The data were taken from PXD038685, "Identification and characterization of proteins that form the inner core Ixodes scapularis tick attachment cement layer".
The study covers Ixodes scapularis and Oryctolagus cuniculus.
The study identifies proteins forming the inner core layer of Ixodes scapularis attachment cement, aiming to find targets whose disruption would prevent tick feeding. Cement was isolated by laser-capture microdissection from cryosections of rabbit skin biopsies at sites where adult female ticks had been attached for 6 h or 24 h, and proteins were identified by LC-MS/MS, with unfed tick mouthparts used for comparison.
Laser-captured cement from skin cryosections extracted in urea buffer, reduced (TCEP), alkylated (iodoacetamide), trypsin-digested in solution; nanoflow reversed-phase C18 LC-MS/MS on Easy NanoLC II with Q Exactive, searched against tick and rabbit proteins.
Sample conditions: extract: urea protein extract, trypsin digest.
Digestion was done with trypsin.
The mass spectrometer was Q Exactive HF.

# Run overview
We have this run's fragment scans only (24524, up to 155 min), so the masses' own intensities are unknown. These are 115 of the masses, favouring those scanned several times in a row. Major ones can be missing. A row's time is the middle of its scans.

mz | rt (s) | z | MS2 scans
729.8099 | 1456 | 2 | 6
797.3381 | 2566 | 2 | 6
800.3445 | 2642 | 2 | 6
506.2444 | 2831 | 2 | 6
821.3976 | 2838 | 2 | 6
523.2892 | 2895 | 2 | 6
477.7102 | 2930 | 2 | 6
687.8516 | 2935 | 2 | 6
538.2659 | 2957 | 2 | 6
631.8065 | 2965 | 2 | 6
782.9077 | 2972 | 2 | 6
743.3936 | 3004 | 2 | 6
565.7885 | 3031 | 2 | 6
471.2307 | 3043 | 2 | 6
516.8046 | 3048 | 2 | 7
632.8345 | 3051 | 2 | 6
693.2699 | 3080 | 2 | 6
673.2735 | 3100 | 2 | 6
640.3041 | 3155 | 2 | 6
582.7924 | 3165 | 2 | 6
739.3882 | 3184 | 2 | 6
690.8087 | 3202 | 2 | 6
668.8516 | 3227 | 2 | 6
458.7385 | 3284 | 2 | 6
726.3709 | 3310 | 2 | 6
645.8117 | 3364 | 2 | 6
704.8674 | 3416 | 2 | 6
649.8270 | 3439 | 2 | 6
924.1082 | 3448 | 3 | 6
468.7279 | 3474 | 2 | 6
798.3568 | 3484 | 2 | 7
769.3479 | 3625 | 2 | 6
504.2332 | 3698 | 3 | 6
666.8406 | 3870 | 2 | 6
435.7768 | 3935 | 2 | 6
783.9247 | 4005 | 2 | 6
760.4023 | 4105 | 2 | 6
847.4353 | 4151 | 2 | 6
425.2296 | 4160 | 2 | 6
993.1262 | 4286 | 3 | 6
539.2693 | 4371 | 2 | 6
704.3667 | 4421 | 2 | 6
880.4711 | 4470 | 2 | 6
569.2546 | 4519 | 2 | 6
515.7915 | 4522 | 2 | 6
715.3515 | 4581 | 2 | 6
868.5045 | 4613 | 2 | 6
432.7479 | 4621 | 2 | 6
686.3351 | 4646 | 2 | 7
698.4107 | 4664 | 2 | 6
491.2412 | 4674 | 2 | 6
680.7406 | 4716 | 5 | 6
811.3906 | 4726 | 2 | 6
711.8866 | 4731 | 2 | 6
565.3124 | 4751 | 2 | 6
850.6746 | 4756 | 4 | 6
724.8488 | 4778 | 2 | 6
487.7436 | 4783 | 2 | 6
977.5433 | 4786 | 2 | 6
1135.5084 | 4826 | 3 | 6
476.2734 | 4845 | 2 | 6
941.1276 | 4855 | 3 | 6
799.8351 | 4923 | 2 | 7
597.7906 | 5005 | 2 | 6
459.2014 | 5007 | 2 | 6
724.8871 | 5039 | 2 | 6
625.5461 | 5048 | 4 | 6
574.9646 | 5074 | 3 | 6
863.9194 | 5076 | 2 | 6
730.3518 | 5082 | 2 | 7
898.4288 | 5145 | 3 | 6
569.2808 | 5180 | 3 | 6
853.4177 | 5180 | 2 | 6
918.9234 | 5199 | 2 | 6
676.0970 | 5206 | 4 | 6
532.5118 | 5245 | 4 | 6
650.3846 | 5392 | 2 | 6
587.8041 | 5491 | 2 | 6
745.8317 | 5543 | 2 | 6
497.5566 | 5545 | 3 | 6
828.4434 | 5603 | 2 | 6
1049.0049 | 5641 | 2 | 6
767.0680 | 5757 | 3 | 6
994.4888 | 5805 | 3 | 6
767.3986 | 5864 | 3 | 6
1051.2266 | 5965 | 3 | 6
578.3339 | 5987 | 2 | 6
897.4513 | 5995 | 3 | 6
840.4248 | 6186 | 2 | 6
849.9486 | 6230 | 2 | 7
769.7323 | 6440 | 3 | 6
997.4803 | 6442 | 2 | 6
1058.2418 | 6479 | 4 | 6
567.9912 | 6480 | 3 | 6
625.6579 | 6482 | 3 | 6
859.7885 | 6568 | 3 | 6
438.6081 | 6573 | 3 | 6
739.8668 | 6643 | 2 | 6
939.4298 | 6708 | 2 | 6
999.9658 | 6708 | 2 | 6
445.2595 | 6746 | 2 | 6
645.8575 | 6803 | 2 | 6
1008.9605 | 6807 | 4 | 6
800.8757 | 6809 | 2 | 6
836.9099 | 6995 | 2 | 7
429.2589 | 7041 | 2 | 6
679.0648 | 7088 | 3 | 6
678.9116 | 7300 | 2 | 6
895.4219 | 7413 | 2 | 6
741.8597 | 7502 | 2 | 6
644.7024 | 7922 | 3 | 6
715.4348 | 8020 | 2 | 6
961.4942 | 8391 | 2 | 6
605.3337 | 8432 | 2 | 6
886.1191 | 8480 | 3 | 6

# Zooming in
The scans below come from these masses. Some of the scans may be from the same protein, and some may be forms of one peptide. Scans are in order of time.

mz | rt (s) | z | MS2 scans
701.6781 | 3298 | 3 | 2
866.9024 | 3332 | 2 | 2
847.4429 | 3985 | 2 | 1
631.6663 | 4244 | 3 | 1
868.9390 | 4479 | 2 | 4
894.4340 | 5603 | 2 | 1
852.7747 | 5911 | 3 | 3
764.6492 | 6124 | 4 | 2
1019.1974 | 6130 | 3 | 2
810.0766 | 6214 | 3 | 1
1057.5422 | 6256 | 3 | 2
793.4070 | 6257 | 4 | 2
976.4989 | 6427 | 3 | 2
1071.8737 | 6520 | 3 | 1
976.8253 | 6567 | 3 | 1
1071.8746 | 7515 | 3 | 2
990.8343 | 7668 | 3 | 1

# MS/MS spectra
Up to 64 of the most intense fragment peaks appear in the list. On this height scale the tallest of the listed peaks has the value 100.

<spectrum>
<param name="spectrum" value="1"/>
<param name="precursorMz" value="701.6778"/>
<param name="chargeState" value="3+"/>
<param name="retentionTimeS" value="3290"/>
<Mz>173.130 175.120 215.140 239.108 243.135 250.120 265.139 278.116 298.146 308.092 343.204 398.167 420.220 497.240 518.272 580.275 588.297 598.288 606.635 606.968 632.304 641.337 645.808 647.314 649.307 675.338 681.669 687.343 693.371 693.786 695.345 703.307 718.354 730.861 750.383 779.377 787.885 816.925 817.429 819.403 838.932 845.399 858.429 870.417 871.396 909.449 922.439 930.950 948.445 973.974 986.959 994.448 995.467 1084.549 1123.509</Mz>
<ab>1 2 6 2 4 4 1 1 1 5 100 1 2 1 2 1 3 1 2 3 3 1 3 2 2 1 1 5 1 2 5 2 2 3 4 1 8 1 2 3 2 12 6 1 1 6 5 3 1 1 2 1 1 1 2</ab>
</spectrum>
Marked peaks: y1 +R = 175.120 | y4 +QQS = 518.272 | y5 +E = 647.314 | y6 +A = 718.354 | y7 +T = 819.403 | y8 +E = 948.445 | y10²⁺ +RA = 588.297 | y11²⁺ +D = 645.808 | y12²⁺ +V = 695.345 | y13²⁺ +A = 730.861 | y14²⁺ +N = 787.885 | y15²⁺ +D = 845.399 | y16²⁺ +K(+43.01) = 930.950 | y17²⁺ +E = 995.467 | b2 +LE = 243.135 | b4²⁺ +K(+43.01)D = 265.139 | b9 = 1084.549 | y14-NH3²⁺ = 779.377 | y16-NH3²⁺ = 922.439 | y17-NH3²⁺ = 986.959 | a2 = 215.140
Assignment: LEK(+43.01)DNAVDRAETAEQQSR
Confidence in the match: 0.85
Not ruled out: (+43.01)-LEKDNAVDRAETAEQQSR - 0.05

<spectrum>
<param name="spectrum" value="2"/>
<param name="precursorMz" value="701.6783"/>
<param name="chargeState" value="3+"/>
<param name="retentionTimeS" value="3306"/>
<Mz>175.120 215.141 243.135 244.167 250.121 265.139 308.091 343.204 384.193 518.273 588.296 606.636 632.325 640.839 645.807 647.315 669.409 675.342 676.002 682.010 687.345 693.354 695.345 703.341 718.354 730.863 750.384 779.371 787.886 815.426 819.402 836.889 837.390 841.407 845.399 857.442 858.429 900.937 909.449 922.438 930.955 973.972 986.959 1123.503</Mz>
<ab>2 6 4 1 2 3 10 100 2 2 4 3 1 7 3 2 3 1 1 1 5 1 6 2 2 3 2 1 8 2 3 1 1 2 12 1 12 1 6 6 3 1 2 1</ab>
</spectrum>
The same precursor as scan 1 and at about the same time. Shared peaks include that scan's y7, y10²⁺, y11²⁺, y12²⁺, y13²⁺, y14²⁺, y15²⁺ and y16²⁺.
Marked peaks: y1 +R = 175.120 | y4 +QQS = 518.273 | y5 +E = 647.315 | y6 +A = 718.354 | y7 +T = 819.402 | y10²⁺ +RAE = 588.296 | y11²⁺ +D = 645.807 | y12²⁺ +V = 695.345 | y13²⁺ +A = 730.863 | y14²⁺ +N = 787.886 | y15²⁺ +D = 845.399 | y16²⁺ +K(+43.01) = 930.955 | b2 +LE = 243.135 | b4²⁺ +K(+43.01)D = 265.139 | y14-NH3²⁺ = 779.371 | y15-NH3²⁺ = 836.889 | y16-NH3²⁺ = 922.438 | y17-NH3²⁺ = 986.959 | a2 = 215.141 | y15-NH3²⁺ iso1 = 837.390
Assignment: LEK(+43.01)DNAVDRAETAEQQSR
Confidence in the match: 0.65
Not ruled out: (+43.01)-LEKDNAVDRAETAEQQSR - 0.25

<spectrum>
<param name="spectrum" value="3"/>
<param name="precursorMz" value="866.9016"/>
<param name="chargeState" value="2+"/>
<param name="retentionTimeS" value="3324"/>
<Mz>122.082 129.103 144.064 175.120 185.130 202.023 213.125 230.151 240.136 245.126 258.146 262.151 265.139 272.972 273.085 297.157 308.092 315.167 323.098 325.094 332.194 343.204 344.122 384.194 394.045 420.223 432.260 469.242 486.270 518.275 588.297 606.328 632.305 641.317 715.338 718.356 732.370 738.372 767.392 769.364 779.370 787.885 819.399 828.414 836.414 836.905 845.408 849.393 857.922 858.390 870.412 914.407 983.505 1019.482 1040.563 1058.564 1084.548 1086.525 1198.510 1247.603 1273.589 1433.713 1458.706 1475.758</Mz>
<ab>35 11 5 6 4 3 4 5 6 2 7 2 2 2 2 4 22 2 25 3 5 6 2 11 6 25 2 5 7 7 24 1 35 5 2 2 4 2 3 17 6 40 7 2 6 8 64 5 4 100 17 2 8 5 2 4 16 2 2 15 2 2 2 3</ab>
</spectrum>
Relative to scan 1, this peptide measures about 370.22 Da lighter. Recurring here: scan 1's y1, y4, y6, y7, y10²⁺ and y14²⁺.
Marked peaks: y1 +R = 175.120 | y2 +S = 262.151 | y4 +QQ = 518.275 | y6 +AE = 718.356 | y7 +T = 819.399 | y9 +AE = 1019.482 | y10²⁺ +R = 588.297 | y14²⁺ = 787.885 | b2 +(+43.01)-DN = 273.085 | b3 +A = 344.122 | b8 = 914.407 | y2-NH3 = 245.126 | y11-NH3 = 1273.589 | y14-NH3²⁺ = 779.370 | b11-NH3 = 1198.510 | precursor-NH3²⁺ = 858.390
Assignment: (+43.01)-DNAVDRAETAEQQSR
Confidence in the match: 0.85
Not ruled out: none

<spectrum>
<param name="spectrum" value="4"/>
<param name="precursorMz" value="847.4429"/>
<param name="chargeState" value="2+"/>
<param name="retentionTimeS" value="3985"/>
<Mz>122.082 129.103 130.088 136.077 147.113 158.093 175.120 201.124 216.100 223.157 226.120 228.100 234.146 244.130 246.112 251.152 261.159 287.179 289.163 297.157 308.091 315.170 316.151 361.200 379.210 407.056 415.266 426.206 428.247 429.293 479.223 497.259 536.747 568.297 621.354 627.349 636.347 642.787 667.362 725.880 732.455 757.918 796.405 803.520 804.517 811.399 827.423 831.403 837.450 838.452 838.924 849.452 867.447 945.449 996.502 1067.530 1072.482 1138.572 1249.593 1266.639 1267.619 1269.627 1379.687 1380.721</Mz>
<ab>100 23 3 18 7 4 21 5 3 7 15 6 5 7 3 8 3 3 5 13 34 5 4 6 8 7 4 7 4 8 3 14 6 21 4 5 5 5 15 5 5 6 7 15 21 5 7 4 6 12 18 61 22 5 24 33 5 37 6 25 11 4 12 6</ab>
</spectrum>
Marked peaks: y1 +R = 175.120 | y2 +N = 289.163 | y4 +AH = 497.259 | y5 +A = 568.297 | y6 +V = 667.362 | y7 +E = 796.405 | y8 +A = 867.447 | y9 +E = 996.502 | y10 +A = 1067.530 | y11 +A = 1138.572 | y12 +Q = 1266.639 | y13 +L = 1379.687 | y14²⁺ +A = 725.880 | b2 +DK = 244.130 | b3 +A = 315.170 | b4 +L = 428.247 | b6 +QA = 627.349 | b8 +AE = 827.423 | y1-NH3 = 158.093 | y12-NH3 = 1249.593 | b2-H2O = 226.120 | b3-H2O = 297.157 | precursor-NH3²⁺ = 838.924 | internal VAAH = 379.210
Assignment: DKALQAAEAEVAAHNR
Confidence in the match: 0.99
Not ruled out: none

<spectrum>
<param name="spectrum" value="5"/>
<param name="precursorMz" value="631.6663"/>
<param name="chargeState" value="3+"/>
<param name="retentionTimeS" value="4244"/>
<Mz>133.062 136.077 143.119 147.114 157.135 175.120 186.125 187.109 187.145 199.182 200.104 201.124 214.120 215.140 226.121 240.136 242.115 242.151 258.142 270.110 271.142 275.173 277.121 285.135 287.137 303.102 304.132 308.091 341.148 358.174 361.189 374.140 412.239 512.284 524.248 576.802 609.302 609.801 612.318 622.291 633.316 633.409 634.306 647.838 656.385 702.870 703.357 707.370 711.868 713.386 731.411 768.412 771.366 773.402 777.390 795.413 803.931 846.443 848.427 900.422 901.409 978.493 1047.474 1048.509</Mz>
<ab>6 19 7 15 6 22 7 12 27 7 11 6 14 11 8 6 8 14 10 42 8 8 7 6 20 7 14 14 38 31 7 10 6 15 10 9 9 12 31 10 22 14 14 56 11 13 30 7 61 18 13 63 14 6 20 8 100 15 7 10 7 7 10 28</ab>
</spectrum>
Marked peaks: y1 +R = 175.120 | y7²⁺ = 412.239 | y9²⁺ +AE = 512.284 | y10²⁺ +E = 576.802 | y11²⁺ +A = 612.318 | y12²⁺ +A = 647.838 | y13²⁺ +Q = 711.868 | y14²⁺ +L = 768.412 | y15²⁺ +A = 803.931 | b2 +DK(+43.01) = 287.137 | b3 +A = 358.174 | y6-NH3 = 707.370 | y13-H2O²⁺ = 702.870 | y13-NH3²⁺ = 703.357 | y15-NH3²⁺ = 795.413 | b2-NH3 = 270.110 | b3-NH3 = 341.148 | internal QA = 200.104 | internal LQ = 242.151 | internal QAA = 271.142
Assignment: DK(+43.01)ALQAAEAEVAAHNRR
Confidence in the match: 0.75
Not ruled out: (+43.01)-DKALQAAEAEVAAHNRR - 0.15

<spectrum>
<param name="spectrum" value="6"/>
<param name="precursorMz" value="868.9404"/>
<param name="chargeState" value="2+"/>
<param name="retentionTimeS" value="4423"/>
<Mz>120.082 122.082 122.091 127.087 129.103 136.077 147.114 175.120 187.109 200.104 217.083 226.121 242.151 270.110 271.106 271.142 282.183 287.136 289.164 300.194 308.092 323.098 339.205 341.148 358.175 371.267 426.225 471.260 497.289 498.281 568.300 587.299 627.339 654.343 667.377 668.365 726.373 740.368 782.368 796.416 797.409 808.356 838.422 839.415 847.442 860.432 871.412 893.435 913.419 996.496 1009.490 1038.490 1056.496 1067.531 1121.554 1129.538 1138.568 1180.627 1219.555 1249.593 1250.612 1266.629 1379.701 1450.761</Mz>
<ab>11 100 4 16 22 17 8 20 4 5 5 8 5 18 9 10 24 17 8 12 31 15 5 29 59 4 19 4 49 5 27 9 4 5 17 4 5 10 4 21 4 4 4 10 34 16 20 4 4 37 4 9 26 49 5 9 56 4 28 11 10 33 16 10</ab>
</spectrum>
Against scan 4, the neutral mass is about 42.99 Da heavier. Shared peaks include that scan's y5, y6, y7, y9, y10, y11, y12 and y13.
Marked peaks: y1 +R = 175.120 | y2 +N = 289.164 | y3 +H = 426.225 | y5 +AA = 568.300 | y6 +V = 667.377 | y7 +E = 796.416 | y9 +EA = 996.496 | y10 +A = 1067.531 | y11 +A = 1138.568 | y12 +Q = 1266.629 | y13 +L = 1379.701 | y14 +A = 1450.761 | b2 +(+43.01)-DK = 287.136 | b3 +A = 358.175 | b4 +L = 471.260 | y11-NH3 = 1121.554 | y12-NH3 = 1249.593 | b2-NH3 = 270.110 | b3-NH3 = 341.148 | precursor-NH3²⁺ = 860.432 | internal QA = 200.104 | internal LQ = 242.151 | internal QAA = 271.142
Assignment: (+43.01)-DKALQAAEAEVAAHNR
Confidence in the match: 0.60
Not ruled out: DK(+43.01)ALQAAEAEVAAHNR - 0.30

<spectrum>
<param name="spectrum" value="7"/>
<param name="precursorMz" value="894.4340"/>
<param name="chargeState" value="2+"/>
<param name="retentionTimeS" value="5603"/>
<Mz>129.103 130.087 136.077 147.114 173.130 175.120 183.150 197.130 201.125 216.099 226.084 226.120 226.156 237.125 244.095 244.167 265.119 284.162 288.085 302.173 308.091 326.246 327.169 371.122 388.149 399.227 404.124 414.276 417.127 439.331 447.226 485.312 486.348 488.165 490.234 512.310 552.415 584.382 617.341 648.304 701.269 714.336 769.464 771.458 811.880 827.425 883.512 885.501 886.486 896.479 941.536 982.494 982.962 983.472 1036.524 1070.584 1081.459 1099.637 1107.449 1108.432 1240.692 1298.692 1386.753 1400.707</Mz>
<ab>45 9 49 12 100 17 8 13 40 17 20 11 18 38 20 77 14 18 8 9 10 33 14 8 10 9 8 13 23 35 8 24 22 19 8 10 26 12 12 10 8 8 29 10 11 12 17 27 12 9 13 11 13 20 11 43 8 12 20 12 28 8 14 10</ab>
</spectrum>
Marked peaks: y1 +K = 147.114 | y2 +P = 244.167 | y4 +GI = 414.276 | y5 +A = 485.312 | y6 +V = 584.382 | y9 +EDI = 941.536 | y10 +E = 1070.584 | y12 +GI = 1240.692 | y13 +C(+57.02) = 1400.707 | b4 = 388.149 | y1-H2O = 129.103 | y1-NH3 = 130.087 | y2-H2O = 226.156 | b4-NH3 = 371.122 | b7-NH3 = 701.269 | internal DIVA = 399.227 | internal NEC(+57.02) = 404.124
Assignment: GSNEC(+57.02)GIEEDIVAGIPK
Confidence in the match: 0.99
Not ruled out: none

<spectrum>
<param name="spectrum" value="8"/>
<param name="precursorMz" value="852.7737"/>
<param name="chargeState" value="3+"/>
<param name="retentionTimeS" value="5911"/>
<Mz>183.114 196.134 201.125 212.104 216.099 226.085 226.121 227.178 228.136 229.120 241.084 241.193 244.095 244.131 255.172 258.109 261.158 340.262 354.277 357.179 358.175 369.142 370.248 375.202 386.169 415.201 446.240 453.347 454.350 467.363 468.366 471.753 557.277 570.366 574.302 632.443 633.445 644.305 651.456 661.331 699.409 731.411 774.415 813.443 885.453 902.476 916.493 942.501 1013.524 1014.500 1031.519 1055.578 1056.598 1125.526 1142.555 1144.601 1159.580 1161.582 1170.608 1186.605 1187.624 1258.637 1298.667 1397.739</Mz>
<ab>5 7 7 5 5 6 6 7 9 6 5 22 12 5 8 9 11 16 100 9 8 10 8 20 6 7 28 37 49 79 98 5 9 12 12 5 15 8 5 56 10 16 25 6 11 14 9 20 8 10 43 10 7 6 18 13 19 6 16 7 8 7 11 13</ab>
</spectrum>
Marked peaks: y2 +NK = 261.158 | y3 +N = 375.202 | y4 +A = 446.240 | y5 +Q = 574.302 | y6 +S = 661.331 | y7 +L = 774.415 | y8 +Q = 902.476 | y9 +E = 1031.519 | y10 +Q = 1159.580 | y11 +V = 1258.637 | b3 +KIQ = 370.248 | b5 +SI = 570.366 | b6 +E = 699.409 | b8 +NE = 942.501 | b8²⁺ = 471.753 | b9 +L = 1055.578 | b10 +D = 1170.608 | b11 +Q = 1298.667 | b12 +V = 1397.739 | y2-NH3 = 244.131 | y3-NH3 = 358.175 | y5-NH3 = 557.277 | y6-NH3 = 644.305 | y8-NH3 = 885.453 | y9-NH3 = 1014.500 | y10-NH3 = 1142.555 | internal IEN = 357.179 | internal QEQ = 386.169
Assignment: KIQSIENELDQVQEQLSQANNK
Confidence in the match: 0.99
Not ruled out: none

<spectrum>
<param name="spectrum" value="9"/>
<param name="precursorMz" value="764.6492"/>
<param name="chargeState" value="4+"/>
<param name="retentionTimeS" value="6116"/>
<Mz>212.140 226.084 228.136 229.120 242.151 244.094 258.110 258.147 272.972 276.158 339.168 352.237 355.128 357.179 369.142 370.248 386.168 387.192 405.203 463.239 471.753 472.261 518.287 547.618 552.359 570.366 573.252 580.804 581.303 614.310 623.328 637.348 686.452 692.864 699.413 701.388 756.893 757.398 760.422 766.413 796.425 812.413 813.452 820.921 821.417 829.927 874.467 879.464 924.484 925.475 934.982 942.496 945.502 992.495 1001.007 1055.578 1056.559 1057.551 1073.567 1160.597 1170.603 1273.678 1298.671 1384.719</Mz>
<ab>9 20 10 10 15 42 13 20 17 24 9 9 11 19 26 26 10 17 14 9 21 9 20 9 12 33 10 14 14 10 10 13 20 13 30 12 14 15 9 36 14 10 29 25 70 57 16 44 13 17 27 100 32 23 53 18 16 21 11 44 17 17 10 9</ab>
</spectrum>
Relative to scan 8, this peptide measures about 499.27 Da heavier. Recurring here: scan 8's b3, b5, b6, b8, b8²⁺, b9, b10 and b11. Shifted by that mass: scan 8's y2 to 760.422 (y6 here), y3 to 874.467 (y7 here), y4 to 945.502 (y8 here), y5 to 1073.567 (y9 here), y6 to 1160.597 (y10 here).
Marked peaks: y2 +EK = 276.158 | y3 +E = 405.203 | y4 +L = 518.287 | y6 +NK = 760.422 | y7 +N = 874.467 | y8 +A = 945.502 | y9 +Q = 1073.567 | y10 +S = 1160.597 | y10²⁺ = 580.804 | y11 +L = 1273.678 | y11²⁺ = 637.348 | y14²⁺ +QEQ = 829.927 | y15²⁺ +V = 879.464 | y17²⁺ +DQ = 1001.007 | y18²⁺ +L = 1057.551 | b3 +KIQ = 370.248 | b5 +SI = 570.366 | b6 +E = 699.413 | b7 +N = 813.452 | b8 +E = 942.496 | b8²⁺ = 471.753 | b9 +L = 1055.578 | b10 +D = 1170.603 | b11 +Q = 1298.671 | y2-H2O = 258.147 | y3-H2O = 387.192 | y12-NH3 = 1384.719 | y12-NH3²⁺ = 692.864 | y13-H2O²⁺ = 756.893 | y14-H2O²⁺ = 820.921 | y14-NH3²⁺ = 821.417 | y16-NH3²⁺ = 934.982 | y17-NH3²⁺ = 992.495 | b3-H2O = 352.237 | b5-H2O = 552.359 | b7-NH3 = 796.425 | b8-H2O = 924.484 | b8-NH3 = 925.475 | b8-NH3²⁺ = 463.239 | internal EN-H2O = 226.084 | internal QV = 228.136 | internal LD = 229.120 | internal IQ = 242.151 | internal EN = 244.094 | internal QE = 258.110 | internal IEN-H2O = 339.168 | internal IEN = 357.179 | internal QEQ = 386.168 | y10²⁺ iso1 = 581.303 | y13-H2O²⁺ iso1 = 757.398
Assignment: KIQSIENELDQVQEQLSQANNKLEEK
Confidence in the match: 0.99
Not ruled out: none

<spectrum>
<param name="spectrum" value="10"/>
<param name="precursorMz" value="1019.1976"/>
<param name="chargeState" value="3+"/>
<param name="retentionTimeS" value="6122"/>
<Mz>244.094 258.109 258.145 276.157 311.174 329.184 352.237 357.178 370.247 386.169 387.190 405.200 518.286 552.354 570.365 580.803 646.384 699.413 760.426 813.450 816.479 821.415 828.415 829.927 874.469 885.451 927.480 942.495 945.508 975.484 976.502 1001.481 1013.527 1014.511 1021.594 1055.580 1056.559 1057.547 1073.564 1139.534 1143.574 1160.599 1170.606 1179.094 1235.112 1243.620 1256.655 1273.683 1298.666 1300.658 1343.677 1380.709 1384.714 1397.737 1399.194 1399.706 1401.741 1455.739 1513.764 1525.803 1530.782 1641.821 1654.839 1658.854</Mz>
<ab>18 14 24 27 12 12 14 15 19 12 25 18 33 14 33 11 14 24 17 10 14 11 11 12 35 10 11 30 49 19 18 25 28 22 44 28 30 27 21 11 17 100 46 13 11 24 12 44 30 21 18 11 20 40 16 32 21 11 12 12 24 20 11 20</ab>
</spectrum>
Same neutral mass as scan 9, in a different charge state and at about the same time. The peaks in common include scan 9's y7, y8, y9, y10, y10²⁺, y11, y14²⁺ and y18²⁺.
Marked peaks: y2 +EK = 276.157 | y3 +E = 405.200 | y4 +L = 518.286 | y5 +K = 646.384 | y6 +N = 760.426 | y7 +N = 874.469 | y8 +A = 945.508 | y9 +Q = 1073.564 | y10 +S = 1160.599 | y10²⁺ = 580.803 | y11 +L = 1273.683 | y12 +Q = 1401.741 | y13 +E = 1530.782 | y14 +Q = 1658.854 | y14²⁺ = 829.927 | y18²⁺ = 1057.547 | y20²⁺ +NE = 1179.094 | y21²⁺ +E = 1243.620 | y23²⁺ +SI = 1343.677 | y25³⁺ +IQ = 976.502 | b3 +KIQ = 370.247 | b5 +SI = 570.365 | b6 +E = 699.413 | b7 +N = 813.450 | b8 +E = 942.495 | b9 +L = 1055.580 | b10 +D = 1170.606 | b11 +Q = 1298.666 | b12 +V = 1397.737 | b13 +Q = 1525.803 | b14 +E = 1654.839 | y2-H2O = 258.145 | y3-H2O = 387.190 | y10-NH3 = 1143.574 | y11-NH3 = 1256.655 | y12-NH3 = 1384.714 | y13-NH3 = 1513.764 | y14-NH3 = 1641.821 | y14-NH3²⁺ = 821.415 | y24-NH3²⁺ = 1399.194 | y25-NH3²⁺ = 1455.739 | b3-H2O = 352.237 | b5-H2O = 552.354 | b12-NH3 = 1380.709 | precursor-NH3³⁺ = 1013.527 | internal EN = 244.094 | internal QE = 258.109 | internal IQS-H2O = 311.174 | internal IQS = 329.184 | internal IEN = 357.178 | internal QEQ = 386.169 | y24-NH3²⁺ iso1 = 1399.706
Assignment: KIQSIENELDQVQEQLSQANNKLEEK
Confidence in the match: 0.99
Not ruled out: none

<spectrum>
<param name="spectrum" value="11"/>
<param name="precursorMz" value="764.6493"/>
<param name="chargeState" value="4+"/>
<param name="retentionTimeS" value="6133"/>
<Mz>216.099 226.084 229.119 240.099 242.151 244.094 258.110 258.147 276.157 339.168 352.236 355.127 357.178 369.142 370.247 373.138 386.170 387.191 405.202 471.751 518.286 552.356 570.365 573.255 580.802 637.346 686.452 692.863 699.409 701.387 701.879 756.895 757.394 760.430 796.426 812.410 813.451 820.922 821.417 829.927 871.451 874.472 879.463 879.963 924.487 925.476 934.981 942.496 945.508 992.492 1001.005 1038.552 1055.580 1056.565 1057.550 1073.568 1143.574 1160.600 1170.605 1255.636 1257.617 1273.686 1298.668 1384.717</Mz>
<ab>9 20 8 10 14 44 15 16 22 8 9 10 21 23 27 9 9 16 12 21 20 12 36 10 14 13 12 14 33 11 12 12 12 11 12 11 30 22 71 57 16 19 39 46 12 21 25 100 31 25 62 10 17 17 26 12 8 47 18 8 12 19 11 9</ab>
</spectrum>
Same precursor as scan 9 and at about the same time. Shared peaks include that scan's y10, y10²⁺, y11, y11²⁺, y14²⁺, y15²⁺, y17²⁺ and y18²⁺.
Marked peaks: y2 +EK = 276.157 | y3 +E = 405.202 | y4 +L = 518.286 | y6 +NK = 760.430 | y7 +N = 874.472 | y8 +A = 945.508 | y9 +Q = 1073.568 | y10 +S = 1160.600 | y10²⁺ = 580.802 | y11 +L = 1273.686 | y11²⁺ = 637.346 | y14²⁺ +QEQ = 829.927 | y15²⁺ +V = 879.463 | y17²⁺ +DQ = 1001.005 | y18²⁺ +L = 1057.550 | b3 +KIQ = 370.247 | b5 +SI = 570.365 | b6 +E = 699.409 | b7 +N = 813.451 | b8 +E = 942.496 | b8²⁺ = 471.751 | b9 +L = 1055.580 | b10 +D = 1170.605 | b11 +Q = 1298.668 | y2-H2O = 258.147 | y3-H2O = 387.191 | y10-NH3 = 1143.574 | y12-NH3 = 1384.717 | y12-NH3²⁺ = 692.863 | y13-H2O²⁺ = 756.895 | y14-H2O²⁺ = 820.922 | y14-NH3²⁺ = 821.417 | y16-NH3²⁺ = 934.981 | y17-NH3²⁺ = 992.492 | b3-H2O = 352.236 | b5-H2O = 552.356 | b7-NH3 = 796.426 | b8-H2O = 924.487 | b8-NH3 = 925.476 | b9-NH3 = 1038.552 | internal QS = 216.099 | internal EN-H2O = 226.084 | internal LD = 229.119 | internal QE-H2O = 240.099 | internal IQ = 242.151 | internal EN = 244.094 | internal QE = 258.110 | internal IEN-H2O = 339.168 | internal ENE-H2O = 355.127 | internal IEN = 357.178 | internal ENE = 373.138 | internal QEQ = 386.170 | y13-H2O²⁺ iso1 = 757.394 | y15²⁺ iso1 = 879.963
Assignment: KIQSIENELDQVQEQLSQANNKLEEK
Confidence in the match: 0.99
Not ruled out: none

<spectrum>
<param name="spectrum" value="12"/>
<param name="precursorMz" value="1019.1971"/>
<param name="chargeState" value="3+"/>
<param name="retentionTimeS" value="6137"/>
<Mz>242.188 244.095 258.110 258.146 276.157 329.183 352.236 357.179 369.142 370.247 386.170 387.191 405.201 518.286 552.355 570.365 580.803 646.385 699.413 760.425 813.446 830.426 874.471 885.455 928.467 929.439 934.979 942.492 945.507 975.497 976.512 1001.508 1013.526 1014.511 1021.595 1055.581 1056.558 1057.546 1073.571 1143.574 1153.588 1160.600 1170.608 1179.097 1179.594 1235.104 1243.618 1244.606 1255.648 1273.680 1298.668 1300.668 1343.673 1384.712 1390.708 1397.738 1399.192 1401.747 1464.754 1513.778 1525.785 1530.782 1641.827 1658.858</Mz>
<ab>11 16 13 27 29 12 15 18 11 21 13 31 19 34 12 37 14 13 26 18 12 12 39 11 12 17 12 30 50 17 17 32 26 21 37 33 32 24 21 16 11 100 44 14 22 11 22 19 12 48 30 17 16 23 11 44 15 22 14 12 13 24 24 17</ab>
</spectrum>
Same neutral mass as scan 11, in a different charge state and at about the same time. The peaks in common include scan 11's y6, y7, y8, y9, y10, y10²⁺, y11 and y18²⁺.
Marked peaks: y2 +EK = 276.157 | y3 +E = 405.201 | y4 +L = 518.286 | y5 +K = 646.385 | y6 +N = 760.425 | y7 +N = 874.471 | y8 +A = 945.507 | y9 +Q = 1073.571 | y10 +S = 1160.600 | y10²⁺ = 580.803 | y11 +L = 1273.680 | y12 +Q = 1401.747 | y13 +E = 1530.782 | y14 +Q = 1658.858 | y18²⁺ = 1057.546 | y20²⁺ +NE = 1179.097 | y21²⁺ +E = 1243.618 | y23²⁺ +SI = 1343.673 | b2 +KI = 242.188 | b3 +Q = 370.247 | b5 +SI = 570.365 | b6 +E = 699.413 | b7 +N = 813.446 | b8 +E = 942.492 | b9 +L = 1055.581 | b10 +D = 1170.608 | b11 +Q = 1298.668 | b12 +V = 1397.738 | b13 +Q = 1525.785 | b24²⁺ = 1390.708 | y2-H2O = 258.146 | y3-H2O = 387.191 | y10-NH3 = 1143.574 | y12-NH3 = 1384.712 | y14-NH3 = 1641.827 | y16-NH3²⁺ = 934.979 | y21-NH3²⁺ = 1235.104 | y24-NH3²⁺ = 1399.192 | b3-H2O = 352.236 | b5-H2O = 552.355 | b10-NH3 = 1153.588 | precursor-NH3³⁺ = 1013.526 | internal EN = 244.095 | internal QE = 258.110 | internal IQS = 329.183 | internal IEN = 357.179 | internal QEQ = 386.170 | y20²⁺ iso1 = 1179.594
Assignment: KIQSIENELDQVQEQLSQANNKLEEK
Confidence in the match: 0.99
Not ruled out: none

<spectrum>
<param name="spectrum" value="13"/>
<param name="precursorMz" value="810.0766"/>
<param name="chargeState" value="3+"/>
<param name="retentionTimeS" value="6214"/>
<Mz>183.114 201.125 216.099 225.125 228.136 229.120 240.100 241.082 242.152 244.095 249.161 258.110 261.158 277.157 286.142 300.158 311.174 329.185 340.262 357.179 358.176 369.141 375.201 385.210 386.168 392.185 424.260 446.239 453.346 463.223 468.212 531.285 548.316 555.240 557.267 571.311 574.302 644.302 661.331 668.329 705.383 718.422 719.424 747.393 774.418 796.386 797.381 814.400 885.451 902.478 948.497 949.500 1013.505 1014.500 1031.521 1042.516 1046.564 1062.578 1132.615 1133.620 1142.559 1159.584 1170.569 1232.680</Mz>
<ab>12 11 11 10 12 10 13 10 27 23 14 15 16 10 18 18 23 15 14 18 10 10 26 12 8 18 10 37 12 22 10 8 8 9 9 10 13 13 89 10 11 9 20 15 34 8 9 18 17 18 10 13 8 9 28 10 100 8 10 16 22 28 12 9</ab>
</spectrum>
Relative to scan 8, the neutral mass is about 128.09 Da lighter. Recurring here: scan 8's y3, y4, y5, y6, y7, y8, y9 and y10. Moved by the same mass: that scan's b3 to 242.152 (b2 here), b6 to 571.311 (b5 here), b8 to 814.400 (b7 here), b10 to 1042.516 (b9 here), b11 to 1170.569 (b10 here).
Marked peaks: y2 +NK = 261.158 | y3 +N = 375.201 | y4 +A = 446.239 | y5 +Q = 574.302 | y6 +S = 661.331 | y7 +L = 774.418 | y8 +Q = 902.478 | y9 +E = 1031.521 | y10 +Q = 1159.584 | b2 +IQ = 242.152 | b3 +S = 329.185 | b5 +IE = 571.311 | b7 +NE = 814.400 | b9 +LD = 1042.516 | b10 +Q = 1170.569 | y3-NH3 = 358.176 | y5-NH3 = 557.267 | y6-NH3 = 644.302 | y8-NH3 = 885.451 | y9-H2O = 1013.505 | y9-NH3 = 1014.500 | y10-NH3 = 1142.559 | b2-NH3 = 225.125 | b3-H2O = 311.174 | b4-H2O = 424.260 | b6-NH3 = 668.329 | b7-H2O = 796.386 | b7-NH3 = 797.381 | internal SI-H2O = 183.114 | internal SI = 201.125 | internal QS = 216.099 | internal QV = 228.136 | internal LD = 229.120 | internal QE-H2O = 240.100 | internal EN = 244.095 | internal QE = 258.110 | internal IEN = 357.179 | internal QEQ = 386.168
Assignment: IQSIENELDQVQEQLSQANNK
Confidence in the match: 0.99
Not ruled out: none

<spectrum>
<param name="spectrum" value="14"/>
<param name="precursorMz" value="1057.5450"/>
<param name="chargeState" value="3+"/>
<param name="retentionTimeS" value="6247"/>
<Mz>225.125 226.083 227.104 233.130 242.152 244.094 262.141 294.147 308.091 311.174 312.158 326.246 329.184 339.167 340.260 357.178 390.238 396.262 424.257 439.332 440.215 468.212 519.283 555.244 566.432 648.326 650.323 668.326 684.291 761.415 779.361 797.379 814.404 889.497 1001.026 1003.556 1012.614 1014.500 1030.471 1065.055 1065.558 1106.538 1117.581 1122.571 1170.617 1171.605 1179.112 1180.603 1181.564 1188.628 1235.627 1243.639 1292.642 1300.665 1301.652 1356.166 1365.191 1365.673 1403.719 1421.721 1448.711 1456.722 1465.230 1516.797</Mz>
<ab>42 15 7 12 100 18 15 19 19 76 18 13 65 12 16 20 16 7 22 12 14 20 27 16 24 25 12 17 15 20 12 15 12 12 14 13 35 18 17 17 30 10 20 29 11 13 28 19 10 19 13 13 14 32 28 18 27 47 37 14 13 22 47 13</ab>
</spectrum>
Compared with scan 13, the neutral mass is about 742.41 Da heavier. The peaks in common include that scan's b2, b3 and b7. Moved by the same mass: scan 13's y2 to 1003.556 (y8 here), y4 to 1188.628 (y10 here), y6 to 1403.719 (y12 here), y7 to 1516.797 (y13 here).
Marked peaks: y2 +DK = 262.141 | y3 +K = 390.238 | y4 +E = 519.283 | y5 +E = 648.326 | y6 +L = 761.415 | y7 +K = 889.497 | y8 +N = 1003.556 | y9 +N = 1117.581 | y10 +A = 1188.628 | y12 +SQ = 1403.719 | y13 +L = 1516.797 | y17²⁺ = 1001.026 | y18²⁺ +Q = 1065.055 | y19²⁺ +D = 1122.571 | y20²⁺ +L = 1179.112 | y21²⁺ +E = 1243.639 | y22²⁺ +N = 1300.665 | y23²⁺ +E = 1365.191 | y24²⁺ +I = 1421.721 | y25²⁺ +S = 1465.230 | b2 +IQ = 242.152 | b3 +S = 329.184 | b7 = 814.404 | y10-H2O = 1170.617 | y10-NH3 = 1171.605 | y11-NH3²⁺ = 650.323 | y23-H2O²⁺ = 1356.166 | y25-NH3²⁺ = 1456.722 | b2-NH3 = 225.125 | b3-H2O = 311.174 | b3-NH3 = 312.158 | b4-H2O = 424.257 | b6-NH3 = 668.326 | b7-NH3 = 797.379 | internal EN-H2O = 226.083 | internal EN = 244.094 | internal IEN-H2O = 339.167 | internal IEN = 357.178 | y18²⁺ iso1 = 1065.558
Assignment: IQSIENELDQVQEQLSQANNKLEEKDK
Confidence in the match: 0.90
Not ruled out: none

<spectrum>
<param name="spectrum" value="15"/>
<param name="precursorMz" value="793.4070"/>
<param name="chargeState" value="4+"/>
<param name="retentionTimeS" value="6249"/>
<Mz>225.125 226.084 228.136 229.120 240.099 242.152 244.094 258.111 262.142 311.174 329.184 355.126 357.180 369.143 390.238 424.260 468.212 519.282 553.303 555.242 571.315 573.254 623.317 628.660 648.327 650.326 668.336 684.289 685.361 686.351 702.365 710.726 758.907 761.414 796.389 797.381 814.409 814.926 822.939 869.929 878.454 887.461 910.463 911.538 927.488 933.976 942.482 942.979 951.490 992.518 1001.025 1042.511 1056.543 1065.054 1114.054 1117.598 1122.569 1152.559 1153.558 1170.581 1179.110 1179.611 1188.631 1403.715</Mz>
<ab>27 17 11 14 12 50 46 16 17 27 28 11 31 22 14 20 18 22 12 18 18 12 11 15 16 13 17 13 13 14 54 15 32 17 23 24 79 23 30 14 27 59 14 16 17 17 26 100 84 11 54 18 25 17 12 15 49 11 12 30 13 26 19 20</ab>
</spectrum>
The same neutral mass as scan 14, at another charge and at about the same time. Shared peaks include scan 14's y6, y9, y10, y12, y17²⁺, y18²⁺, y19²⁺ and y20²⁺.
Marked peaks: y2 +DK = 262.142 | y3 +K = 390.238 | y4 +E = 519.282 | y5 +E = 648.327 | y6 +L = 761.414 | y9 +NNK = 1117.598 | y10 +A = 1188.631 | y12 +SQ = 1403.715 | y12²⁺ = 702.365 | y13²⁺ +L = 758.907 | y14²⁺ +Q = 822.939 | y15²⁺ +E = 887.461 | y16²⁺ +Q = 951.490 | y17²⁺ +V = 1001.025 | y18²⁺ +Q = 1065.054 | y19²⁺ +D = 1122.569 | y20²⁺ +L = 1179.110 | y23³⁺ +ENE = 910.463 | b2 +IQ = 242.152 | b3 +S = 329.184 | b5 +IE = 571.315 | b6 +N = 685.361 | b7 +E = 814.409 | b8 +L = 927.488 | b9 +D = 1042.511 | b10 +Q = 1170.581 | y15-H2O²⁺ = 878.454 | y16-H2O²⁺ = 942.482 | y16-NH3²⁺ = 942.979 | y17-NH3²⁺ = 992.518 | y18-NH3²⁺ = 1056.543 | y19-NH3²⁺ = 1114.054 | b2-NH3 = 225.125 | b3-H2O = 311.174 | b4-H2O = 424.260 | b5-H2O = 553.303 | b6-NH3 = 668.336 | b7-H2O = 796.389 | b7-NH3 = 797.381 | b10-H2O = 1152.559 | b10-NH3 = 1153.558 | internal EN-H2O = 226.084 | internal QV = 228.136 | internal LD = 229.120 | internal QE-H2O = 240.099 | internal EN = 244.094 | internal QE = 258.111 | internal IEN = 357.180 | y20²⁺ iso1 = 1179.611
Assignment: IQSIENELDQVQEQLSQANNKLEEKDK
Confidence in the match: 0.99
Not ruled out: none

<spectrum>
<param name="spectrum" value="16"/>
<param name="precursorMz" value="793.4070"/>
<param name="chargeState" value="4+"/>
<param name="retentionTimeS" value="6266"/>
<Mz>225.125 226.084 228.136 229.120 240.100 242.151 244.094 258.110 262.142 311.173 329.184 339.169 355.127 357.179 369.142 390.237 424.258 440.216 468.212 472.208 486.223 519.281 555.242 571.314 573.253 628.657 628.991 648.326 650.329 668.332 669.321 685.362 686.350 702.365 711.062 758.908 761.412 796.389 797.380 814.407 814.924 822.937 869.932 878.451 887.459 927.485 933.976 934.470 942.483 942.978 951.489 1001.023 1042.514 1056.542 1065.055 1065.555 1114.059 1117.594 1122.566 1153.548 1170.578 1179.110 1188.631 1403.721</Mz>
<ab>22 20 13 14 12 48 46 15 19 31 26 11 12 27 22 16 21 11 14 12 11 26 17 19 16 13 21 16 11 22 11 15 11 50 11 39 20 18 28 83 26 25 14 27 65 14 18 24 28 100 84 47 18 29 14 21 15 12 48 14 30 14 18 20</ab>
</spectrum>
Same precursor as scan 15 and at about the same time. Shared peaks include scan 15's y13²⁺, y14²⁺, y15²⁺, y16²⁺, y17²⁺, y18²⁺, y19²⁺ and y20²⁺.
Marked peaks: y2 +DK = 262.142 | y3 +K = 390.237 | y4 +E = 519.281 | y5 +E = 648.326 | y6 +L = 761.412 | y9 +NNK = 1117.594 | y10 +A = 1188.631 | y12 +SQ = 1403.721 | y12²⁺ = 702.365 | y13²⁺ +L = 758.908 | y14²⁺ +Q = 822.937 | y15²⁺ +E = 887.459 | y16²⁺ +Q = 951.489 | y17²⁺ +V = 1001.023 | y18²⁺ +Q = 1065.055 | y19²⁺ +D = 1122.566 | y20²⁺ +L = 1179.110 | b2 +IQ = 242.151 | b3 +S = 329.184 | b5 +IE = 571.314 | b6 +N = 685.362 | b7 +E = 814.407 | b8 +L = 927.485 | b9 +D = 1042.514 | b10 +Q = 1170.578 | y11-NH3²⁺ = 650.329 | y15-H2O²⁺ = 878.451 | y16-H2O²⁺ = 942.483 | y16-NH3²⁺ = 942.978 | y18-NH3²⁺ = 1056.542 | y19-NH3²⁺ = 1114.059 | b2-NH3 = 225.125 | b3-H2O = 311.173 | b4-H2O = 424.258 | b6-NH3 = 668.332 | b7-H2O = 796.389 | b7-NH3 = 797.380 | b10-NH3 = 1153.548 | internal EN-H2O = 226.084 | internal QV = 228.136 | internal LD = 229.120 | internal QE-H2O = 240.100 | internal EN = 244.094 | internal QE = 258.110 | internal IEN-H2O = 339.169 | internal IEN = 357.179 | internal NELD = 472.208 | internal IENE = 486.223 | y18²⁺ iso1 = 1065.555
Assignment: IQSIENELDQVQEQLSQANNKLEEKDK
Confidence in the match: 0.99
Not ruled out: none

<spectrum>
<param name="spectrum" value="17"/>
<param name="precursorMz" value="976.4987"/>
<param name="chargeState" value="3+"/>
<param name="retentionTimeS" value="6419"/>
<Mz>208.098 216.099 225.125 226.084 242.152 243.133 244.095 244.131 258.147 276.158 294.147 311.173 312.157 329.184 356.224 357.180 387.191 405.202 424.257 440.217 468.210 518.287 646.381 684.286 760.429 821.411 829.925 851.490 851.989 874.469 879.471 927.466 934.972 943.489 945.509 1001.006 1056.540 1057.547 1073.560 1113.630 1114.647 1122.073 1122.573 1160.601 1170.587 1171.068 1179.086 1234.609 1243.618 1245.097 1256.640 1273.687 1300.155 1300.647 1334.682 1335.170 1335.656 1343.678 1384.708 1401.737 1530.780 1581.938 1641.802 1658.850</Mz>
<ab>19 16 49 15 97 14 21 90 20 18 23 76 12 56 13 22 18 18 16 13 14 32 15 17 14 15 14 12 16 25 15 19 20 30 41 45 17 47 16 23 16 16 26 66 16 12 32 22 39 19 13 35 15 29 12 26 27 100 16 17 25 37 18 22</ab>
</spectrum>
Against scan 9, this peptide measures about 128.09 Da lighter. The peaks in common include scan 9's y8, y9, y10, y11, y14²⁺, y15²⁺, y17²⁺ and y18²⁺. Shifted by that mass: that scan's b3 to 242.152 (b2 here), b11 to 1170.587 (b10 here).
Marked peaks: y2 +EK = 276.158 | y3 +E = 405.202 | y4 +L = 518.287 | y5 +K = 646.381 | y6 +N = 760.429 | y7 +N = 874.469 | y8 +A = 945.509 | y9 +Q = 1073.560 | y10 +S = 1160.601 | y11 +L = 1273.687 | y12 +Q = 1401.737 | y13 +E = 1530.780 | y14 +Q = 1658.850 | y14²⁺ = 829.925 | y15²⁺ +V = 879.471 | y16²⁺ +Q = 943.489 | y17²⁺ +D = 1001.006 | y18²⁺ +L = 1057.547 | y19²⁺ +E = 1122.073 | y20²⁺ +N = 1179.086 | y21²⁺ +E = 1243.618 | y22²⁺ +I = 1300.155 | y23²⁺ +S = 1343.678 | b2 +IQ = 242.152 | b3 +S = 329.184 | b10 = 1170.587 | y2-H2O = 258.147 | y3-H2O = 387.191 | y9-NH3 = 1056.540 | y12-NH3 = 1384.708 | y14-NH3 = 1641.802 | y14-NH3²⁺ = 821.411 | y16-NH3²⁺ = 934.972 | y21-H2O²⁺ = 1234.609 | y23-H2O²⁺ = 1334.682 | y23-NH3²⁺ = 1335.170 | b2-NH3 = 225.125 | b3-H2O = 311.173 | b3-NH3 = 312.157 | b4-H2O = 424.257 | internal QS = 216.099 | internal EN-H2O = 226.084 | internal EN = 244.095 | internal IEN = 357.180 | y19²⁺ iso1 = 1122.573 | y22²⁺ iso1 = 1300.647
Assignment: IQSIENELDQVQEQLSQANNKLEEK
Confidence in the match: 0.99
Not ruled out: none

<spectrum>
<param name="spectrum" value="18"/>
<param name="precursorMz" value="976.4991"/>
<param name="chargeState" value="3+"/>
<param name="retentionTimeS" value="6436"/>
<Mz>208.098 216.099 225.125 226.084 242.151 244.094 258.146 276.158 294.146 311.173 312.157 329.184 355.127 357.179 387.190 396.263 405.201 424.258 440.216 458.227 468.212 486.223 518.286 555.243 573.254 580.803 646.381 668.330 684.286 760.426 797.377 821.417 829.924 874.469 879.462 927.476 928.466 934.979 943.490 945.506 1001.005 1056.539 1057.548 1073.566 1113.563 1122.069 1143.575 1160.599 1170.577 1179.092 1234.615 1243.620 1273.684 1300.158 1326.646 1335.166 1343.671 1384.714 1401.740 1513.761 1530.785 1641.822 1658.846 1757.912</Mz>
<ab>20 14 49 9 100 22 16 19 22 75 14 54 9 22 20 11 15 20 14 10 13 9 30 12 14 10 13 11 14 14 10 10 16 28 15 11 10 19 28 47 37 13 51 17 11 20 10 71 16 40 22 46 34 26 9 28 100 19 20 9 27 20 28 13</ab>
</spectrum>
The same precursor as scan 17 and at about the same time. Shared peaks include scan 17's y16²⁺, y17²⁺, y18²⁺, y19²⁺, y20²⁺, y21²⁺, y22²⁺ and y23²⁺.
Marked peaks: y2 +EK = 276.158 | y3 +E = 405.201 | y4 +L = 518.286 | y5 +K = 646.381 | y6 +N = 760.426 | y7 +N = 874.469 | y8 +A = 945.506 | y9 +Q = 1073.566 | y10 +S = 1160.599 | y10²⁺ = 580.803 | y11 +L = 1273.684 | y12 +Q = 1401.740 | y13 +E = 1530.785 | y14 +Q = 1658.846 | y14²⁺ = 829.924 | y15 +V = 1757.912 | y15²⁺ = 879.462 | y16²⁺ +Q = 943.490 | y17²⁺ +D = 1001.005 | y18²⁺ +L = 1057.548 | y19²⁺ +E = 1122.069 | y20²⁺ +N = 1179.092 | y21²⁺ +E = 1243.620 | y22²⁺ +I = 1300.158 | y23²⁺ +S = 1343.671 | b2 +IQ = 242.151 | b3 +S = 329.184 | b8 = 927.476 | b10 +DQ = 1170.577 | y2-H2O = 258.146 | y3-H2O = 387.190 | y9-NH3 = 1056.539 | y10-NH3 = 1143.575 | y12-NH3 = 1384.714 | y13-NH3 = 1513.761 | y14-NH3 = 1641.822 | y14-NH3²⁺ = 821.417 | y16-NH3²⁺ = 934.979 | y19-NH3²⁺ = 1113.563 | y21-H2O²⁺ = 1234.615 | y23-NH3²⁺ = 1335.166 | b2-NH3 = 225.125 | b3-H2O = 311.173 | b3-NH3 = 312.157 | b4-H2O = 424.258 | b6-NH3 = 668.330 | b7-NH3 = 797.377 | internal QS = 216.099 | internal EN-H2O = 226.084 | internal EN = 244.094 | internal IEN = 357.179 | internal QSIE = 458.227 | internal IENE = 486.223
Assignment: IQSIENELDQVQEQLSQANNKLEEK
Confidence in the match: 0.99
Not ruled out: none

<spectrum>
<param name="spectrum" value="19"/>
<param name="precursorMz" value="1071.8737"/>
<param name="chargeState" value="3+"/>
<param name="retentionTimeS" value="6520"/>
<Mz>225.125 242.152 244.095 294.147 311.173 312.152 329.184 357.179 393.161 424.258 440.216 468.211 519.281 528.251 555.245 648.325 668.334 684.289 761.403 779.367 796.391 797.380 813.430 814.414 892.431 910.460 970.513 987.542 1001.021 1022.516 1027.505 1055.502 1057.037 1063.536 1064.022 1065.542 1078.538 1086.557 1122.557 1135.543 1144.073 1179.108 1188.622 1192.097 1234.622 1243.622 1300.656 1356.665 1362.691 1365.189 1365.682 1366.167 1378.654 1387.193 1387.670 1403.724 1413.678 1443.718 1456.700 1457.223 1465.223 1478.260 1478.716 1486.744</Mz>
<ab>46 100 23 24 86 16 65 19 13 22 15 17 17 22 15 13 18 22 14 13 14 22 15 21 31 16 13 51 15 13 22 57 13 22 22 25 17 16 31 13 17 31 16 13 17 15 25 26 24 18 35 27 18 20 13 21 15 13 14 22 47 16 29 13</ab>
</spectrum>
Marked peaks: no ion series assigned
Assignment: not identified

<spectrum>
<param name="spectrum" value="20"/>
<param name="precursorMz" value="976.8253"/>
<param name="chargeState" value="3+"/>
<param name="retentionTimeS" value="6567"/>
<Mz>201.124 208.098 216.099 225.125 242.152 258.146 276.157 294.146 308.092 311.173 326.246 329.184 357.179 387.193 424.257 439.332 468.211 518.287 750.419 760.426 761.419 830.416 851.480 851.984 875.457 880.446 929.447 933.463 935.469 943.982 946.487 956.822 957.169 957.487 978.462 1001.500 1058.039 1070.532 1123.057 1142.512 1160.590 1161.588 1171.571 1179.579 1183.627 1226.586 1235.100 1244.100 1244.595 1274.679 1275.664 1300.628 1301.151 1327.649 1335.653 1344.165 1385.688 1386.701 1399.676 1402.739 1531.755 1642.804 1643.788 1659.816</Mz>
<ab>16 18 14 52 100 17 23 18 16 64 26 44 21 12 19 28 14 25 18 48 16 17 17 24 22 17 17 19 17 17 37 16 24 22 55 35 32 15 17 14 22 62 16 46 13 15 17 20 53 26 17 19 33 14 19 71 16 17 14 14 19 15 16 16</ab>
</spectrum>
Compared with scan 18, the neutral mass is about 0.98 Da heavier. Shared peaks include scan 18's b2, b3, y2, y4 and y6. Shifted by that mass: scan 18's y7 to 875.457, y8 to 946.487, y10 to 1161.588, y11 to 1274.679, y12 to 1402.739.
Marked peaks: y2 +EK = 276.157 | y4 +LE = 518.287 | y6 +NK = 760.426 | y7 +N(+0.98) = 875.457 | y8 +A = 946.487 | y10 +SQ = 1161.588 | y11 +L = 1274.679 | y12 +Q = 1402.739 | y13 +E = 1531.755 | y14 +Q = 1659.816 | y14²⁺ = 830.416 | y16²⁺ +QV = 943.982 | y17²⁺ +D = 1001.500 | y18²⁺ +L = 1058.039 | y20²⁺ +NE = 1179.579 | y21²⁺ +E = 1244.100 | y22²⁺ +I = 1300.628 | y23²⁺ +S = 1344.165 | b2 +IQ = 242.152 | b3 +S = 329.184 | y2-H2O = 258.146 | y3-H2O = 387.193 | y8-NH3 = 929.447 | y12-NH3 = 1385.688 | y14-NH3 = 1642.804 | y16-NH3²⁺ = 935.469 | y21-H2O²⁺ = 1235.100 | y23-NH3²⁺ = 1335.653 | y24-NH3²⁺ = 1399.676 | b2-NH3 = 225.125 | b3-H2O = 311.173 | b4-H2O = 424.257 | internal SI = 201.124 | internal QS = 216.099 | internal IEN = 357.179 | y21²⁺ iso1 = 1244.595 | y12-NH3 iso1 = 1386.701
Assignment: IQSIENELDQVQEQLSQAN(+0.98)NKLEEK
Confidence in the match: 0.85
Not ruled out: IQSIENELDQVQEQLSQANN(+0.98)KLEEK - 0.15

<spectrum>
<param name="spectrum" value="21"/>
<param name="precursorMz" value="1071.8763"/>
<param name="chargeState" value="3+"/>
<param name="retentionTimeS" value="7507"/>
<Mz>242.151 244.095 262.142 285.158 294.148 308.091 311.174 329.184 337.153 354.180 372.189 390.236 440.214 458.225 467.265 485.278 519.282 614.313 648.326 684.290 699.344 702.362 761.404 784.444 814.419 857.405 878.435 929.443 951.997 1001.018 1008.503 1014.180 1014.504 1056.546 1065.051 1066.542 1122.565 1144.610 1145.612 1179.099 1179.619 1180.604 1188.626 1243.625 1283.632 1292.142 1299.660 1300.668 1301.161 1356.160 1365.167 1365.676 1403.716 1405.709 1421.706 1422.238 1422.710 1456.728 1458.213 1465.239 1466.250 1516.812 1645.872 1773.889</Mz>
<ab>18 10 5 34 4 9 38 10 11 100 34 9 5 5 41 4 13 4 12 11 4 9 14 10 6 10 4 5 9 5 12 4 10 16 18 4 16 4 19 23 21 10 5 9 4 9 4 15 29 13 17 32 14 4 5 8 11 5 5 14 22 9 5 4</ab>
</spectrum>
Against scan 14, the neutral mass is about 42.99 Da heavier. Shared peaks include that scan's y18²⁺, y19²⁺, y20²⁺, y21²⁺, y22²⁺, y23²⁺, y24²⁺ and y25²⁺. Moved by the same mass: that scan's b7 to 857.405.
Marked peaks: y2 +DK = 262.142 | y3 +K = 390.236 | y4 +E = 519.282 | y5 +E = 648.326 | y6 +L = 761.404 | y10 = 1188.626 | y12 +SQ = 1403.716 | y12²⁺ = 702.362 | y13 +L = 1516.812 | y15 +EQ = 1773.889 | y17²⁺ +VQ = 1001.018 | y18²⁺ +Q = 1065.051 | y19²⁺ +D = 1122.565 | y20²⁺ +L = 1179.099 | y21²⁺ +E = 1243.625 | y22²⁺ +N = 1300.668 | y23²⁺ +E = 1365.167 | y24²⁺ +I = 1421.706 | y25²⁺ +S = 1465.239 | b2 +(+43.01)-IQ = 285.158 | b3 +S = 372.189 | b4 +I = 485.278 | b5 +E = 614.313 | b7 +NE = 857.405 | b22²⁺ = 1283.632 | y11-NH3 = 1299.660 | y14-NH3²⁺ = 814.419 | y15-H2O²⁺ = 878.435 | y18-NH3²⁺ = 1056.546 | y22-NH3²⁺ = 1292.142 | y23-H2O²⁺ = 1356.160 | y25-NH3²⁺ = 1456.728 | b3-H2O = 354.180 | b4-H2O = 467.265 | b12-H2O = 1422.710 | internal QL = 242.151 | internal EN = 244.095 | internal QSI-H2O = 311.174 | internal QSI = 329.184 | internal QSIE = 458.225 | y22²⁺ iso1 = 1301.161 | y23²⁺ iso1 = 1365.676
Assignment: (+43.01)-IQSIENELDQVQEQLSQANNKLEEKDK
Confidence in the match: 0.90
Not ruled out: none

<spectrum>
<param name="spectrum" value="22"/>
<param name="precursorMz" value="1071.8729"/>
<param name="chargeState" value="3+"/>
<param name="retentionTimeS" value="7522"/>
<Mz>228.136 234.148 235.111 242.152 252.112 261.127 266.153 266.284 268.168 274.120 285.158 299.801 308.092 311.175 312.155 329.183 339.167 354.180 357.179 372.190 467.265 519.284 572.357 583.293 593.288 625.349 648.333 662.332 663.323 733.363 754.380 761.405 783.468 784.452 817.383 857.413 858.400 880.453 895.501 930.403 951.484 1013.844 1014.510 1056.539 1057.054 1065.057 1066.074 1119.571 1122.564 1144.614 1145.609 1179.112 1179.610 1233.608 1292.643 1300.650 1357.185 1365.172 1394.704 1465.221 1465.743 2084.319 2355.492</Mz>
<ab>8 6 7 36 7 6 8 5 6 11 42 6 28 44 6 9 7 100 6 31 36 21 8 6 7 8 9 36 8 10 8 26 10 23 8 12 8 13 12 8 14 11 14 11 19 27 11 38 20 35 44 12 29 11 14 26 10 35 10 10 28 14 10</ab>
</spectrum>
Marked peaks: y4 = 519.284 | y5 +E = 648.333 | y6 +L = 761.405 | y16²⁺ = 951.484 | y18²⁺ +QV = 1065.057 | y19²⁺ +D = 1122.564 | y20²⁺ +L = 1179.112 | y22²⁺ +NE = 1300.650 | y23²⁺ +E = 1365.172 | y25²⁺ +SI = 1465.221 | b2 +(+43.01)-IQ = 285.158 | b3 +S = 372.190 | b7 = 857.413 | y18-NH3²⁺ = 1056.539 | b3-H2O = 354.180 | b4-H2O = 467.265 | internal QSI-H2O = 311.175 | internal QSI = 329.183 | internal IEN-H2O = 339.167 | internal IEN = 357.179 | y20²⁺ iso1 = 1179.610
Assignment: (+43.01)-IQSIENELDQVQEQLSQANNKLEEKDK
Confidence in the match: 0.35
Not ruled out: none

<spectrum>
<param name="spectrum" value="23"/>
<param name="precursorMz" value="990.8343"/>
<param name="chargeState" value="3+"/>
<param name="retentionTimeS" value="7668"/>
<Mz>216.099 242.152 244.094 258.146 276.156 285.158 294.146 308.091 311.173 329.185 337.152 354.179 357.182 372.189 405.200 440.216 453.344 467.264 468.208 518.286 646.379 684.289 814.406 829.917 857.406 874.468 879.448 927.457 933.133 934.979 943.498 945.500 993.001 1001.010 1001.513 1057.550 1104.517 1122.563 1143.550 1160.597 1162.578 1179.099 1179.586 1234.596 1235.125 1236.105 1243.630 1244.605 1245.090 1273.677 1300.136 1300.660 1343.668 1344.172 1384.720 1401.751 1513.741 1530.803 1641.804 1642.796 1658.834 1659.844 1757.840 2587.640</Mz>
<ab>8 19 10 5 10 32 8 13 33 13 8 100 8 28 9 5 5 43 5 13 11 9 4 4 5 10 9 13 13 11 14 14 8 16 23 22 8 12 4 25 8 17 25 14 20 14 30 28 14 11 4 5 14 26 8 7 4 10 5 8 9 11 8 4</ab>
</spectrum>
Against scan 18, this peptide measures about 43.01 Da heavier. Recurring here: that scan's y15²⁺, y16²⁺, y17²⁺, y18²⁺, y20²⁺, y21²⁺, y22²⁺ and y23²⁺. Shifted by that mass: that scan's b2 to 285.158, b3 to 372.189.
Marked peaks: y2 +EK = 276.156 | y3 +E = 405.200 | y4 +L = 518.286 | y5 +K = 646.379 | y7 +NN = 874.468 | y8 +A = 945.500 | y10 +SQ = 1160.597 | y11 +L = 1273.677 | y12 +Q = 1401.751 | y13 +E = 1530.803 | y14 +Q = 1658.834 | y14²⁺ = 829.917 | y15²⁺ +V = 879.448 | y16²⁺ +Q = 943.498 | y17²⁺ +D = 1001.010 | y18²⁺ +L = 1057.550 | y20²⁺ +NE = 1179.099 | y21²⁺ +E = 1243.630 | y22²⁺ +I = 1300.136 | y23²⁺ +S = 1343.668 | b2 +(+43.01)-IQ = 285.158 | b3 +S = 372.189 | b7 = 857.406 | y2-H2O = 258.146 | y10-NH3 = 1143.550 | y12-NH3 = 1384.720 | y13-NH3 = 1513.741 | y14-NH3 = 1641.804 | y16-NH3²⁺ = 934.979 | y21-H2O²⁺ = 1234.596 | b3-H2O = 354.179 | b4-H2O = 467.264 | internal QS = 216.099 | internal QL = 242.152 | internal EN = 244.094 | internal QSI-H2O = 311.173 | internal QSI = 329.185 | internal IEN = 357.182 | y17²⁺ iso1 = 1001.513 | y23²⁺ iso1 = 1344.172 | y14-NH3 iso1 = 1642.796 | y14 iso1 = 1659.844
Assignment: (+43.01)-IQSIENELDQVQEQLSQANNKLEEK
Confidence in the match: 0.85
Not ruled out: none

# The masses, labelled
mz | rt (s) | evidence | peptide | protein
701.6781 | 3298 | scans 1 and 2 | LEK(+43.01)DNAVDRAETAEQQSR (site uncertain) | Putative tropomyosin (A0A4D5RAX6)
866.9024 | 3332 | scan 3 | (+43.01)-DNAVDRAETAEQQSR | Putative tropomyosin (A0A4D5RAX6)
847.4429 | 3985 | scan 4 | DKALQAAEAEVAAHNR | Putative tropomyosin (A0A4D5RAX6)
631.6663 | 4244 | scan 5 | DK(+43.01)ALQAAEAEVAAHNRR (site uncertain) | Putative tropomyosin (A0A4D5RAX6)
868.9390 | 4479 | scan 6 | (+43.01)-DKALQAAEAEVAAHNR (site uncertain) | Putative tropomyosin (A0A4D5RAX6)
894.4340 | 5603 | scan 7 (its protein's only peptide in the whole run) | GSNEC(+57.02)GIEEDIVAGIPK | Putative cathepsin b (A0A4D5S272) (rests on one peptide)
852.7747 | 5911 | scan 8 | KIQSIENELDQVQEQLSQANNK | Putative tropomyosin (A0A4D5RAX6)
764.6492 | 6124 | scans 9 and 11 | KIQSIENELDQVQEQLSQANNKLEEK | Putative tropomyosin (A0A4D5RAX6)
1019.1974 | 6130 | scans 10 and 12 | KIQSIENELDQVQEQLSQANNKLEEK | Putative tropomyosin (A0A4D5RAX6)
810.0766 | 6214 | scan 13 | IQSIENELDQVQEQLSQANNK | Putative tropomyosin (A0A4D5RAX6)
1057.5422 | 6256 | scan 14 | IQSIENELDQVQEQLSQANNKLEEKDK | Putative tropomyosin (A0A4D5RAX6)
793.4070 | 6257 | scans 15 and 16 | IQSIENELDQVQEQLSQANNKLEEKDK | Putative tropomyosin (A0A4D5RAX6)
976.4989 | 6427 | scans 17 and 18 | IQSIENELDQVQEQLSQANNKLEEK | Putative tropomyosin (A0A4D5RAX6)
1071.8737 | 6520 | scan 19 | unknown | -
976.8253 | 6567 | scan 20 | IQSIENELDQVQEQLSQAN(+0.98)NKLEEK (site uncertain) | Putative tropomyosin (A0A4D5RAX6)
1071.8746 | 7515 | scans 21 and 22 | (+43.01)-IQSIENELDQVQEQLSQANNKLEEKDK | Putative tropomyosin (A0A4D5RAX6)
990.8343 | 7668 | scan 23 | (+43.01)-IQSIENELDQVQEQLSQANNKLEEK | Putative tropomyosin (A0A4D5RAX6)

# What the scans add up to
- Scans 1, 2, 3, 4, 5, 6, 8, 9, 10, 11, 12, 13, 14, 15, 16, 17, 18, 20, 21 and 23: 9 peptides of Putative tropomyosin (A0A4D5RAX6). These scans cover residues 1-18 and 37-79 of its 305 residues. Scan 22 may belong here too.